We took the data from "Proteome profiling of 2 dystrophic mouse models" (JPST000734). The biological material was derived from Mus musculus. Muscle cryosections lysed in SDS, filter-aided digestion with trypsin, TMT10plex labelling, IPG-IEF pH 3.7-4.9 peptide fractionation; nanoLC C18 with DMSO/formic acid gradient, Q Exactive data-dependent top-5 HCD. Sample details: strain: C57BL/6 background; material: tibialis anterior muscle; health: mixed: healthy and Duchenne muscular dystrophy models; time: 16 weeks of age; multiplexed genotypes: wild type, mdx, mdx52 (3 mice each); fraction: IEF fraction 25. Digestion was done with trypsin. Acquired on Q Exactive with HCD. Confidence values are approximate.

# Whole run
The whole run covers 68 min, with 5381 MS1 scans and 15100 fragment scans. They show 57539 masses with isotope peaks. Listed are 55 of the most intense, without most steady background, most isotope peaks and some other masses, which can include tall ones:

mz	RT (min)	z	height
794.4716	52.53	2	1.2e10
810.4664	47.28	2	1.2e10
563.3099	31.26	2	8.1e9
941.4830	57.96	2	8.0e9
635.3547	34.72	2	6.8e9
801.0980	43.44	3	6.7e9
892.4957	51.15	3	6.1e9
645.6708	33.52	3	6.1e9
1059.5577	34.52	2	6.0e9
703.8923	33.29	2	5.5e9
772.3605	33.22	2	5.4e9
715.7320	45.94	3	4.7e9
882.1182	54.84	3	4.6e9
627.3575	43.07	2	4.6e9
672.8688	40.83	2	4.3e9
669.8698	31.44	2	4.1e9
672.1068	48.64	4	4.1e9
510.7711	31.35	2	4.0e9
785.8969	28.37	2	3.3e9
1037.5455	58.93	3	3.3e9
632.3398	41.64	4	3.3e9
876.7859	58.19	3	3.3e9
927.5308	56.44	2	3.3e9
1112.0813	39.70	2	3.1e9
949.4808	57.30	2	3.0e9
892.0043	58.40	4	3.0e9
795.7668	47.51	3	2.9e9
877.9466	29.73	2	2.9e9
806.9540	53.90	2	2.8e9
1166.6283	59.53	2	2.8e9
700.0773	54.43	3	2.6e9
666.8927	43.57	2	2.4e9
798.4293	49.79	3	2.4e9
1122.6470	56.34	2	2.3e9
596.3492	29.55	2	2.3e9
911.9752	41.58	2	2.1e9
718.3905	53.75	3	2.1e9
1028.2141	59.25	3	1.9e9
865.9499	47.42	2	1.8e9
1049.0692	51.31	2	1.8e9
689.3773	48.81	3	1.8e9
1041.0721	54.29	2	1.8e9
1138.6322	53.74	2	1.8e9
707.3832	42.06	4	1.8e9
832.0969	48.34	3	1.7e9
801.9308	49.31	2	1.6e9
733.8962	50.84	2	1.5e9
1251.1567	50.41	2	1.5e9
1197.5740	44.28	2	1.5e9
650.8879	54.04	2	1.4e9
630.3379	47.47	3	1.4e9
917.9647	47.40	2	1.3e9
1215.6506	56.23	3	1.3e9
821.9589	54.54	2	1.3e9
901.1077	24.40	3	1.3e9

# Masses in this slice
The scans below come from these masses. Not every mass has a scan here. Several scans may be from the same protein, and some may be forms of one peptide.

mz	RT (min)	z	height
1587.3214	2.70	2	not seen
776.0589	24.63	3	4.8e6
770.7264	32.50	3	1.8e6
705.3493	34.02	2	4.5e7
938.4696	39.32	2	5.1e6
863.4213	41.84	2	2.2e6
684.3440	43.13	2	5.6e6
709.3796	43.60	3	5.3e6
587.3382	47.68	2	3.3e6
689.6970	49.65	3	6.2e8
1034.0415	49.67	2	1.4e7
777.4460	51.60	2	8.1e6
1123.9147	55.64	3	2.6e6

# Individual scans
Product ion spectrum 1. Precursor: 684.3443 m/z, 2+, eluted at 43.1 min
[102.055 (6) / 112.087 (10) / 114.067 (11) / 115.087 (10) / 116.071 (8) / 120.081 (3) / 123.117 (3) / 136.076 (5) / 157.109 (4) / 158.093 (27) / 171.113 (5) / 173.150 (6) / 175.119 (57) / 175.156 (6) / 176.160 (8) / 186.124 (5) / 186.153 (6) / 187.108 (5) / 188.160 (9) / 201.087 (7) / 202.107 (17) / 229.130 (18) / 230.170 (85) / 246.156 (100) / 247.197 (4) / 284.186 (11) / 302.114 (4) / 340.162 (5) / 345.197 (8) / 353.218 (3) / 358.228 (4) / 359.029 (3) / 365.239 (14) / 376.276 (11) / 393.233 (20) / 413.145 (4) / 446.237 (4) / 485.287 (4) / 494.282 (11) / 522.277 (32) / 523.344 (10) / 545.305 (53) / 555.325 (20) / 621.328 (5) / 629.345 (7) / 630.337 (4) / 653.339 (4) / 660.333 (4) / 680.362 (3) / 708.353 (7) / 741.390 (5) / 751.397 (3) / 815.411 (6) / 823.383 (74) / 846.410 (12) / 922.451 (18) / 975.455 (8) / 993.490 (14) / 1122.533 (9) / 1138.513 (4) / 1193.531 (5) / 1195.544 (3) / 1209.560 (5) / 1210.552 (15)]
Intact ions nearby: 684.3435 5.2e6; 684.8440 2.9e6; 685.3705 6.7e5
Interpreted peaks: 175.119 (y1 +R), 246.156 (y2 +A), 446.237 (y4 +AE), 545.305 (y5 +V), 660.333 (y6 +D), 846.410 (y7 +W), 975.455 (y8 +E), 393.233 (b1 +[TMT6plex]-Y), 522.277 (b2 +E), 708.353 (b3 +W), 823.383 (b4 +D), 922.451 (b5 +V), 993.490 (b6 +A), 1122.533 (b7 +E), 157.109 (y1-H2O), 158.093 (y1-NH3), 229.130 (y2-NH3), 365.239 (a1), 494.282 (a2), 680.362 (a3), 171.113 (internal VA), 201.087 (internal AE), 302.114 (internal WD), 102.055 (imm E), 112.087 (imm R-NH3), 136.076 (imm Y), 230.170 (tag ion)
Leading candidate: [TMT6plex]-YEWDVAEAR
Conf.: 0.99
Protein: Elongation factor 2 (Eef2, P58252)

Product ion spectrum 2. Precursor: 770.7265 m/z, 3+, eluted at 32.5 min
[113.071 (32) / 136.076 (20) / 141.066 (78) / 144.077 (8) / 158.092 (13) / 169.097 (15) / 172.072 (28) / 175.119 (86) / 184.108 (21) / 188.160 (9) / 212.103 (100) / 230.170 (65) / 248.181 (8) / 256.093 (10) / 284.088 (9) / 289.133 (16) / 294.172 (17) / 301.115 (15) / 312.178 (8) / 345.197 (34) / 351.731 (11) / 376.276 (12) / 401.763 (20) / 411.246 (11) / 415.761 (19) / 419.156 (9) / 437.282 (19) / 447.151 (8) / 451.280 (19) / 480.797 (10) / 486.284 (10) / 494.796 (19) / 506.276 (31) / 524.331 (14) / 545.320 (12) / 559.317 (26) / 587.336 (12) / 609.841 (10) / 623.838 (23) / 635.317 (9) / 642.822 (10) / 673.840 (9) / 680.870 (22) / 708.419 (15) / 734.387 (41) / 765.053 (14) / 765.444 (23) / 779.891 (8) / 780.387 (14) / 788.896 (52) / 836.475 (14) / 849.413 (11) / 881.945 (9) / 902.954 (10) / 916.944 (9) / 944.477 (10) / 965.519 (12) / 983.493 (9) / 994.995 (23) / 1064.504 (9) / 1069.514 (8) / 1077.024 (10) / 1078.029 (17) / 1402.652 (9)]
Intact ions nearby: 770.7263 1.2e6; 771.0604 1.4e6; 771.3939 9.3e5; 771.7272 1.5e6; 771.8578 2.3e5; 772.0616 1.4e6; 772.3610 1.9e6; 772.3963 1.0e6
Interpreted peaks: 175.119 (y1 +R), 506.276 (y4 +TVM), 635.317 (y5 +E), 734.387 (y6 +V), 849.413 (y7 +D), 1064.504 (y9 +NT), 983.493 (y15²⁺), 345.197 (b1 +[TMT6plex]-D), 351.731 (b2²⁺ +K[TMT6plex]), 415.761 (b3²⁺ +Q), 451.280 (b4²⁺ +A), 494.796 (b5²⁺ +S), 559.317 (b6²⁺ +E), 623.838 (b7²⁺ +E), 788.896 (b10²⁺ +NTD), 902.954 (b12²⁺ +VE), 158.092 (y1-NH3), 289.133 (y2-NH3), 486.284 (b5-NH3²⁺), 779.891 (b10-H2O²⁺), 780.387 (b10-NH3²⁺), 944.477 (b13-H2O²⁺), 765.053 (prec-NH3³⁺), 230.170 (tag ion)
Leading candidate: [TMT6plex]-DK[TMT6plex]QASEENTDVETVMR
Conf.: 0.99
Protein: Supervillin (Svil, Q8K4L3)

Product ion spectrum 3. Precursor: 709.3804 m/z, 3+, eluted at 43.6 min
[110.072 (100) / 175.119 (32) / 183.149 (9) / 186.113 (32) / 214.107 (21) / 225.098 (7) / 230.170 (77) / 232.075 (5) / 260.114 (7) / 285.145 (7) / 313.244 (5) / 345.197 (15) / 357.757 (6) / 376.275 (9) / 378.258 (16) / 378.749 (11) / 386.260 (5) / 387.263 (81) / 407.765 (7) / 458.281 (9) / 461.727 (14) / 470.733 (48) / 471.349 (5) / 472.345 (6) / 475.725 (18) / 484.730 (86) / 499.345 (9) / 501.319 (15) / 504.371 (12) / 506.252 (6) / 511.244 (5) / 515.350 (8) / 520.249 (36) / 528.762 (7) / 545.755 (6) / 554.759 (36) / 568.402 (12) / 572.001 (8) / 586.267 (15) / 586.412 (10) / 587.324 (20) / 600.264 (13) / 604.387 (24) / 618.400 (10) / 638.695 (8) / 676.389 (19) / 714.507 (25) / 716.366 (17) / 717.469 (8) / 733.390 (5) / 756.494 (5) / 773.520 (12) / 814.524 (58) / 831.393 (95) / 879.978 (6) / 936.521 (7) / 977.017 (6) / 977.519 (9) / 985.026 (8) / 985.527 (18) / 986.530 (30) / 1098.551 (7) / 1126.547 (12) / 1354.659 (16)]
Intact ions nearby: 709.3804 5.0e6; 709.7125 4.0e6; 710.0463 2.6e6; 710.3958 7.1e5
Interpreted peaks: 376.275 (y1 +K[TMT6plex]), 604.387 (y2 +K[Succinyl]), 717.469 (y3 +I), 814.524 (y4 +P), 407.765 (y4²⁺), 345.197 (b1 +[TMT6plex]-D), 458.281 (b2 +L), 587.324 (b3 +E), 716.366 (b4 +E), 831.393 (b5 +D), 484.730 (b6²⁺ +H), 520.249 (b7²⁺ +A), 600.264 (b8²⁺ +C[Carbamidomethyl]), 475.725 (b6-H2O²⁺), 511.244 (b7-H2O²⁺), 232.075 (internal AC[Carbamidomethyl]), 110.072 (imm H), 230.170 (tag ion)
Leading candidate: [TMT6plex]-DLEEDHAC[Carbamidomethyl]IPIK[Succinyl]K[TMT6plex]
Conf.: 0.90
Protein: Elongation factor 2 (Eef2, P58252)

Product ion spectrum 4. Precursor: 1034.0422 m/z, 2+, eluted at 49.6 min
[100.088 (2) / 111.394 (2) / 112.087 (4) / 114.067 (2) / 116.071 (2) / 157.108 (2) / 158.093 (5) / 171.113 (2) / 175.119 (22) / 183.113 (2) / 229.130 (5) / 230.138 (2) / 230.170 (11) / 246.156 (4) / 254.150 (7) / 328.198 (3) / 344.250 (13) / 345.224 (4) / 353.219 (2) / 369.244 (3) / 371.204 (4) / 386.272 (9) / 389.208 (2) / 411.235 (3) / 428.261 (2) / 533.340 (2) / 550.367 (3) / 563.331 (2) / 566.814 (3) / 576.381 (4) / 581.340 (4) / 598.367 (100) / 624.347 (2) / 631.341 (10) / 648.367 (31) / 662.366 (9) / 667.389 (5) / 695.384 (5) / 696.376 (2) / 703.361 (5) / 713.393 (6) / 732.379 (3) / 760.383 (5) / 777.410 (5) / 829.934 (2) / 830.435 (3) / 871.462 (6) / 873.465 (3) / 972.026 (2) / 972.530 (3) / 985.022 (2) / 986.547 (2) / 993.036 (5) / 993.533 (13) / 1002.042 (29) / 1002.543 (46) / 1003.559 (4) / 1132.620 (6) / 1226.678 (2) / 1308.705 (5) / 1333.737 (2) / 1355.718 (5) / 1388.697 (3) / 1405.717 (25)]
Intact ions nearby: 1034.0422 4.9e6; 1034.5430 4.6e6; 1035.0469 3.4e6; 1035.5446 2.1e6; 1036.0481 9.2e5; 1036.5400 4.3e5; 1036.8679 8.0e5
Interpreted peaks: 175.119 (y1 +R), 246.156 (y2 +A), 345.224 (y3 +V), 662.366 (y6 +GIM[Oxidation]), 386.272 (b1 +[TMT6plex]-R), 533.340 (b2 +F), 648.367 (b3 +D), 777.410 (b4 +E), 1132.620 (b7 +ILE), 1405.717 (b10 +ASD), 703.361 (b10²⁺), 157.108 (y1-H2O), 158.093 (y1-NH3), 229.130 (y2-NH3), 328.198 (y3-NH3), 428.261 (y4-CH4SO), 598.367 (y6-CH4SO), 713.393 (y7-CH4SO), 871.462 (y9-CH4SO), 1226.678 (y12-CH4SO), 1355.718 (y13-CH4SO), 631.341 (b3-NH3), 760.383 (b4-NH3), 873.465 (b5-NH3), 986.547 (b6-NH3), 1388.697 (b10-NH3), 1002.042 (prec-CH4SO²⁺), 112.087 (imm R-NH3), 230.170 (tag ion), 1002.543 (prec-CH4SO²⁺ iso1)
Leading candidate: [TMT6plex]-RFDEILEASDGIM[Oxidation]VAR
Conf.: 0.99
Protein: Pyruvate kinase PKM (Pkm, P52480)

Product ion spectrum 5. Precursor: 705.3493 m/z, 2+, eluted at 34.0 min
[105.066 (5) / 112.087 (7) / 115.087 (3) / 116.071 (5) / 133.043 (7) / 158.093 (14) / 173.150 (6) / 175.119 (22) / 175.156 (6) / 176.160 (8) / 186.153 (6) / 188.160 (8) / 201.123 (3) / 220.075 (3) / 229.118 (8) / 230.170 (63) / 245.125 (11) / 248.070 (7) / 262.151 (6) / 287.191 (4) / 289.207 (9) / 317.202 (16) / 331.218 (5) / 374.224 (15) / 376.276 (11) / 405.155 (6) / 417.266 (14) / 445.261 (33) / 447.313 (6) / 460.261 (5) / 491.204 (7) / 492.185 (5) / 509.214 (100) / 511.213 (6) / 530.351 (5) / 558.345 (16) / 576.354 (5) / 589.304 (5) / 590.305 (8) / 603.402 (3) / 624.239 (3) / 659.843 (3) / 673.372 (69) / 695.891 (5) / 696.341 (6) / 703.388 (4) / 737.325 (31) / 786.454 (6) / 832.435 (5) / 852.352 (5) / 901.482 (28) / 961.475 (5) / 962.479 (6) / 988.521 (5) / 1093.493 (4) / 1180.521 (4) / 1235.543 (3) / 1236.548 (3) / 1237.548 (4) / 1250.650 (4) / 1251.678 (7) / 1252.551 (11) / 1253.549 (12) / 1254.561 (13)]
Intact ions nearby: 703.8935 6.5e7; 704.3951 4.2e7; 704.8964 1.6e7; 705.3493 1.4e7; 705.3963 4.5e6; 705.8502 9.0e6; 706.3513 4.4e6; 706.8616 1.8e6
Interpreted peaks: 175.119 (y1 +R), 262.151 (y2 +S), 509.214 (y4 +SC[Carbamidomethyl]), 624.239 (y5 +D), 737.325 (y6 +L), 852.352 (y7 +D), 1093.493 (y10 +GAL), 317.202 (b1 +[TMT6plex]-S), 374.224 (b2 +G), 445.261 (b3 +A), 558.345 (b4 +L), 673.372 (b5 +D), 786.454 (b6 +L), 901.482 (b7 +D), 988.521 (b8 +S), 158.093 (y1-NH3), 245.125 (y2-NH3), 405.155 (y3-NH3), 491.204 (y4-H2O), 492.185 (y4-NH3), 289.207 (a1), 417.266 (a3), 530.351 (a4), 696.341 (prec-H2O²⁺), 201.123 (internal LD-CO), 220.075 (internal SC[Carbamidomethyl]-CO), 229.118 (internal LD), 248.070 (internal SC[Carbamidomethyl]), 112.087 (imm R-NH3), 133.043 (imm C(cam)), 230.170 (tag ion)
Leading candidate: [TMT6plex]-SGALDLDSC[Carbamidomethyl]SR
Conf.: 0.99
Protein: Myogenesis-regulating glycosidase (Myorg, Q69ZQ1)

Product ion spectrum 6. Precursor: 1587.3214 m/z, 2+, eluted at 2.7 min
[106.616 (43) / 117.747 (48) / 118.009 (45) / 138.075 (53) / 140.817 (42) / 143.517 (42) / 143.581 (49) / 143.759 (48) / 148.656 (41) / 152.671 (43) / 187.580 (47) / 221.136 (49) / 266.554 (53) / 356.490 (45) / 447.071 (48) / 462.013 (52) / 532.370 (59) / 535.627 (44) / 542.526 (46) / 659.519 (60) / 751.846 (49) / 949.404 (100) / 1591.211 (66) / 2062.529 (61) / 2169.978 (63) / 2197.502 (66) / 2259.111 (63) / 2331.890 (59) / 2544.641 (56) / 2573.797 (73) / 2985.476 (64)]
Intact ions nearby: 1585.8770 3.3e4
Interpreted peaks: none
Leading candidate: no reliable match

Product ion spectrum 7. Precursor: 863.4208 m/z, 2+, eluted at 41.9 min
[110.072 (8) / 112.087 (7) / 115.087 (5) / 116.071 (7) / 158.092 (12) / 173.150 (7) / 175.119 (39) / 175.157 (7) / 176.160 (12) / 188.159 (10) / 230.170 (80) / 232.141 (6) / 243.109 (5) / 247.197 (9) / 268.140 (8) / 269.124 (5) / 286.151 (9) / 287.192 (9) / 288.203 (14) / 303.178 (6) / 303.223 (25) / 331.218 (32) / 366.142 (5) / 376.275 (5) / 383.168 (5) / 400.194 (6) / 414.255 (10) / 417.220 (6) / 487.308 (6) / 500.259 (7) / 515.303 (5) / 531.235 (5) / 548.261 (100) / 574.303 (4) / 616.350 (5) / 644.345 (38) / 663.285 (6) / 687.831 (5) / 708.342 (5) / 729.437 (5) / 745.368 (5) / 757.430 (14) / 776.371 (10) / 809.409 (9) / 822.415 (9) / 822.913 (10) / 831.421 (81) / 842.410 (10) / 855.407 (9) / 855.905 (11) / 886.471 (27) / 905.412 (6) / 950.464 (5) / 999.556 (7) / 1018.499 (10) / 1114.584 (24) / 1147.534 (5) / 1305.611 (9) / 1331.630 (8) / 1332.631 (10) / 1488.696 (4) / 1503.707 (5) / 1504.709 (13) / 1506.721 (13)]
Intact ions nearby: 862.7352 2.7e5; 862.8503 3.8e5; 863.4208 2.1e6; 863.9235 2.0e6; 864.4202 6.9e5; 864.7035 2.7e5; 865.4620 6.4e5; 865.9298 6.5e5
Interpreted peaks: 175.119 (y1 +R), 303.178 (y2 +Q), 417.220 (y3 +N), 548.261 (y4 +M), 663.285 (y5 +D), 776.371 (y6 +I), 905.412 (y7 +E), 1018.499 (y8 +L), 1147.534 (y9 +E), 331.218 (b1 +[TMT6plex]-T), 708.342 (b4 +M[Oxidation]TE), 950.464 (b6 +LE), 158.092 (y1-NH3), 286.151 (y2-NH3), 400.194 (y3-NH3), 531.235 (y4-NH3), 1331.630 (y11-CH4SO), 414.255 (b2-CH4SO), 515.303 (b3-CH4SO), 644.345 (b4-CH4SO), 757.430 (b5-CH4SO), 886.471 (b6-CH4SO), 999.556 (b7-CH4SO), 1114.584 (b8-CH4SO), 303.223 (a1), 831.421 (prec-CH4SO²⁺), 112.087 (imm R-NH3), 230.170 (tag ion), 1332.631 (y11-CH4SO iso1)
Leading candidate: [TMT6plex]-TM[Oxidation]TELEIDMNQR
Conf.: 0.99
Protein: Ubiquitin carboxyl-terminal hydrolase 5 (Usp5, P56399)

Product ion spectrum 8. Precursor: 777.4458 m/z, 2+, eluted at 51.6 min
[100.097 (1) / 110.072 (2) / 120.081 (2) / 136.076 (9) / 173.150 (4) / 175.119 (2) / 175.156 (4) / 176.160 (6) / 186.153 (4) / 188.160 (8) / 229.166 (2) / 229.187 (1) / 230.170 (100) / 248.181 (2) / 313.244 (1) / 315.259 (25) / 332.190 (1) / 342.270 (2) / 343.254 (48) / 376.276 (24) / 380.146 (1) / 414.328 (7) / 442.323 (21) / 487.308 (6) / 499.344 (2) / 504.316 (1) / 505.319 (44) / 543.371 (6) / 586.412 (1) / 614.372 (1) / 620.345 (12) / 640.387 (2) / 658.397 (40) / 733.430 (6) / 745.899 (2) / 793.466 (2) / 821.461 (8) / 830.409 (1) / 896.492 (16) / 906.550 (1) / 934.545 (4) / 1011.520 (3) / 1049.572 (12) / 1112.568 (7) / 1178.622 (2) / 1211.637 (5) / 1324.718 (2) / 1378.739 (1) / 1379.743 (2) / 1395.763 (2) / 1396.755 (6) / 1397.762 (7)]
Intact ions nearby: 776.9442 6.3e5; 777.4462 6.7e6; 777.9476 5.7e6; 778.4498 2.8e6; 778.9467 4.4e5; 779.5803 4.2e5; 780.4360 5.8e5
Interpreted peaks: 376.276 (y1 +K[TMT6plex]), 505.319 (y2 +E), 620.345 (y3 +D), 733.430 (y4 +L), 896.492 (y5 +Y), 1011.520 (y6 +D), 1112.568 (y7 +T), 1211.637 (y8 +V), 343.254 (b1 +[TMT6plex]-L), 442.323 (b2 +V), 543.371 (b3 +T), 658.397 (b4 +D), 821.461 (b5 +Y), 934.545 (b6 +L), 1049.572 (b7 +D), 1178.622 (b8 +E), 487.308 (y2-H2O), 640.387 (b4-H2O), 315.259 (a1), 414.328 (a2), 793.466 (a5), 906.550 (a6), 380.146 (internal TDY), 136.076 (imm Y), 230.170 (tag ion)
Leading candidate: [TMT6plex]-LVTDYLDEK[TMT6plex]
Conf.: 0.99
Protein: Tubulin-specific chaperone D (Tbcd, Q8BYA0)

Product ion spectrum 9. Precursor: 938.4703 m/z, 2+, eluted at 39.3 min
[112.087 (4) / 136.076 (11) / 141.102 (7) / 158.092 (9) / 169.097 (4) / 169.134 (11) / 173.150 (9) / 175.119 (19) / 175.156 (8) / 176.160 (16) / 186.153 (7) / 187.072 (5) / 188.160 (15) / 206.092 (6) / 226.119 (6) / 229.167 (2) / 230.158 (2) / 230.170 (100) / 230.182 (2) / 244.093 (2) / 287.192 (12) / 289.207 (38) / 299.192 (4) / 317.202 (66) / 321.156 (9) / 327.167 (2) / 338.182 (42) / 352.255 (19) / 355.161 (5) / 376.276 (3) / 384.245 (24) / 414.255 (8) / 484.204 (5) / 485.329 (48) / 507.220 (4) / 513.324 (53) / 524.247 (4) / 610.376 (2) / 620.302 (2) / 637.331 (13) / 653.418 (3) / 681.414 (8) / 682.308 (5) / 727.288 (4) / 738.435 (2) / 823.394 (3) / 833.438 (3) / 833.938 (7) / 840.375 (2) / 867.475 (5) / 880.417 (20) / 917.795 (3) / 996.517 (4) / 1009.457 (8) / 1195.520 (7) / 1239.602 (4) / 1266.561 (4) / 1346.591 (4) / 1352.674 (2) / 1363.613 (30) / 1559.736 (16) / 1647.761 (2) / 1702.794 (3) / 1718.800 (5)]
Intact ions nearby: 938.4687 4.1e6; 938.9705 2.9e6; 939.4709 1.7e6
Interpreted peaks: 175.119 (y1 +R), 338.182 (y2 +Y), 524.247 (y4 +GE), 637.331 (y5 +L), 823.394 (y7 +GE), 880.417 (y8 +G), 1009.457 (y9 +E), 1195.520 (y11 +GE), 1266.561 (y12 +A), 1363.613 (y13 +P), 682.308 (y13²⁺), 1559.736 (y15 +PV), 317.202 (b1 +[TMT6plex]-S), 414.255 (b2 +P), 513.324 (b3 +V), 610.376 (b4 +P), 681.414 (b5 +A), 738.435 (b6 +G), 867.475 (b7 +E), 996.517 (b8 +E), 1239.602 (b11 +GGE), 158.092 (y1-NH3), 321.156 (y2-NH3), 507.220 (y4-NH3), 620.302 (y5-NH3), 1346.591 (y13-NH3), 289.207 (a1), 485.329 (a3), 653.418 (a5), 141.102 (internal PA-CO), 169.097 (internal PA), 187.072 (internal GE), 226.119 (internal PAG), 244.093 (internal EGG), 355.161 (internal PAGE), 484.204 (internal PAGEE), 112.087 (imm R-NH3), 136.076 (imm Y), 230.170 (tag ion)
Leading candidate: [TMT6plex]-SPVPAGEEGGELGEYR
Conf.: 0.99
Protein: Vam6/Vps39-like protein (Vps39, Q8R5L3)

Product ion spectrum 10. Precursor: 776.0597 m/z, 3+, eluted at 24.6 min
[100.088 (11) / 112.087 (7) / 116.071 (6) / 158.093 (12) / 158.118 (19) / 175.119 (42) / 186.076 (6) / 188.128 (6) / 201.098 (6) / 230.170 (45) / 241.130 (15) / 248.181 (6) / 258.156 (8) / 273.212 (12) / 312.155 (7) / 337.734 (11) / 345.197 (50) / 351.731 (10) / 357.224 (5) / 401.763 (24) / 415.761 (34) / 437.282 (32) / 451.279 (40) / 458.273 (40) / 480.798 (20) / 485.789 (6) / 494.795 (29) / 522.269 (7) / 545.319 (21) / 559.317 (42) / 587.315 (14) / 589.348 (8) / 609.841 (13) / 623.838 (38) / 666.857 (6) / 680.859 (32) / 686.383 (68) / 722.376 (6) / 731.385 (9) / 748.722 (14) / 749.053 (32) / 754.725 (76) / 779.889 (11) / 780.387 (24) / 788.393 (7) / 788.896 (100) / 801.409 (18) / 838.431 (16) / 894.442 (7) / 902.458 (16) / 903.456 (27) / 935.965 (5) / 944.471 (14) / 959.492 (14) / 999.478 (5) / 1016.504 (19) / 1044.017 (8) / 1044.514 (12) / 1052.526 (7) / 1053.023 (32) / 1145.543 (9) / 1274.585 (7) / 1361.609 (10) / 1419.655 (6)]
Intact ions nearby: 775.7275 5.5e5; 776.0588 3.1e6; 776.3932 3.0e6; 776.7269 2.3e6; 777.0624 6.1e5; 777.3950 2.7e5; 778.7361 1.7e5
Relative to scan 2, this peptide measures about 16.00 Da heavier. Recurring here: that scan's b2²⁺, b3²⁺, b4²⁺, b5²⁺, b6²⁺, b7²⁺, b10²⁺ and y1. Shifted by that mass: that scan's y4 to 522.269.
Interpreted peaks: 175.119 (y1 +R), 522.269 (y4 +TVM[Oxidation]), 345.197 (b1 +[TMT6plex]-D), 351.731 (b2²⁺ +K[TMT6plex]), 415.761 (b3²⁺ +Q), 451.279 (b4²⁺ +A), 494.795 (b5²⁺ +S), 559.317 (b6²⁺ +E), 623.838 (b7²⁺ +E), 680.859 (b8²⁺ +N), 731.385 (b9²⁺ +T), 788.896 (b10²⁺ +D), 838.431 (b11²⁺ +V), 158.093 (y1-NH3), 258.156 (y2-CH4SO), 357.224 (y3-CH4SO), 458.273 (y4-CH4SO), 587.315 (y5-CH4SO), 686.383 (y6-CH4SO), 801.409 (y7-CH4SO), 902.458 (y8-CH4SO), 1016.504 (y9-CH4SO), 1145.543 (y10-CH4SO), 1274.585 (y11-CH4SO), 1361.609 (y12-CH4SO), 485.789 (b5-H2O²⁺), 722.376 (b9-H2O²⁺), 779.889 (b10-H2O²⁺), 780.387 (b10-NH3²⁺), 894.442 (b12-NH3²⁺), 944.471 (b13-H2O²⁺), 754.725 (prec-CH4SO³⁺), 112.087 (imm R-NH3), 230.170 (tag ion)
Leading candidate: [TMT6plex]-DK[TMT6plex]QASEENTDVETVM[Oxidation]R
Conf.: 0.99
Protein: Supervillin (Svil, Q8K4L3)

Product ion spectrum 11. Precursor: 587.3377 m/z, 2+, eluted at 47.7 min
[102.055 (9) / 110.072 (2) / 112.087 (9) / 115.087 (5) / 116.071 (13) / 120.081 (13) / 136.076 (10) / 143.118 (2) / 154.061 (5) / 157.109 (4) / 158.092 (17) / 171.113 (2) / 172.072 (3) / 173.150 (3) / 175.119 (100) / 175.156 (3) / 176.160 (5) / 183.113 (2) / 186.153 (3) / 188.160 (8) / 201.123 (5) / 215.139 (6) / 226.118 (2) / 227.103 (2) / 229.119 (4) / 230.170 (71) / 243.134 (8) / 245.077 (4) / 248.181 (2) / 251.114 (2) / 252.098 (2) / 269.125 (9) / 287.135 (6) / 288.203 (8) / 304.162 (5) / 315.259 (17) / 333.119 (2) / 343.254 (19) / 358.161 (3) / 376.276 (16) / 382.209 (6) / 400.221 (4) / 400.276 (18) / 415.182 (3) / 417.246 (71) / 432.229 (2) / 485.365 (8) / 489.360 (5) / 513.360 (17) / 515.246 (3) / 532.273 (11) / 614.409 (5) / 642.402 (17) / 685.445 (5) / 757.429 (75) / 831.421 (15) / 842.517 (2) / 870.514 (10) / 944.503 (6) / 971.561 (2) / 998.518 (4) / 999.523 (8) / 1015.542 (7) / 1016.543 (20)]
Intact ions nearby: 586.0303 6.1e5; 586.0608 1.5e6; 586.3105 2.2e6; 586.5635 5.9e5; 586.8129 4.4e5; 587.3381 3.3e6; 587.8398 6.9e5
Interpreted peaks: 175.119 (y1 +R), 304.162 (y2 +E), 417.246 (y3 +L), 532.273 (y4 +D), 831.421 (y7 +GLE), 343.254 (b1 +[TMT6plex]-L), 400.276 (b2 +G), 513.360 (b3 +L), 642.402 (b4 +E), 757.429 (b5 +D), 870.514 (b6 +L), 157.109 (y1-H2O), 158.092 (y1-NH3), 287.135 (y2-NH3), 400.221 (y3-NH3), 515.246 (y4-NH3), 315.259 (a1), 485.365 (a3), 614.409 (a4), 842.517 (a6), 143.118 (internal GL-CO), 171.113 (internal GL), 201.123 (internal DL-CO), 215.139 (internal LE-CO), 229.119 (internal DL), 243.134 (internal LE), 245.077 (internal ED), 358.161 (internal LED), 415.182 (internal GLED), 102.055 (imm E), 112.087 (imm R-NH3), 230.170 (tag ion)
Leading candidate: [TMT6plex]-LGLEDLER
Conf.: 0.99
Protein: Phosphatidylinositide phosphatase SAC2 (Inpp5f, Q8CDA1)

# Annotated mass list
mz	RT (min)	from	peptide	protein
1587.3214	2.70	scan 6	no label	-
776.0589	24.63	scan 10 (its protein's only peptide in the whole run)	[TMT6plex]-DK[TMT6plex]QASEENTDVETVM[Oxidation]R	Svil (rests on one peptide)
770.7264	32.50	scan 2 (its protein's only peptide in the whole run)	[TMT6plex]-DK[TMT6plex]QASEENTDVETVMR	Svil (rests on one peptide)
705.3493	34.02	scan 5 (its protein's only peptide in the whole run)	[TMT6plex]-SGALDLDSC[Carbamidomethyl]SR	Myorg (rests on one peptide)
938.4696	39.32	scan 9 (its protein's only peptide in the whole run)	[TMT6plex]-SPVPAGEEGGELGEYR	Vps39 (rests on one peptide)
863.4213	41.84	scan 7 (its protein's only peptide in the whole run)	[TMT6plex]-TM[Oxidation]TELEIDMNQR	Usp5 (rests on one peptide)
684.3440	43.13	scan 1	[TMT6plex]-YEWDVAEAR	Eef2
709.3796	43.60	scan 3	[TMT6plex]-DLEEDHAC[Carbamidomethyl]IPIK[Succinyl]K[TMT6plex]	Eef2
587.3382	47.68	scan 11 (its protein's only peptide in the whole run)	[TMT6plex]-LGLEDLER	Inpp5f (rests on one peptide)
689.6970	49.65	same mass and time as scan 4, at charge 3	[TMT6plex]-RFDEILEASDGIM[Oxidation]VAR	Pkm
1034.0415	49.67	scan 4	[TMT6plex]-RFDEILEASDGIM[Oxidation]VAR	Pkm
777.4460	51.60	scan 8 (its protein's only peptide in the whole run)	[TMT6plex]-LVTDYLDEK[TMT6plex]	Tbcd (rests on one peptide)
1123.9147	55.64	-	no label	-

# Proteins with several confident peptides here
- Scans 1 and 3: 2 peptides of Elongation factor 2 (Eef2, P58252). These scans cover residues 560-572 and 639-647 of its 858 residues.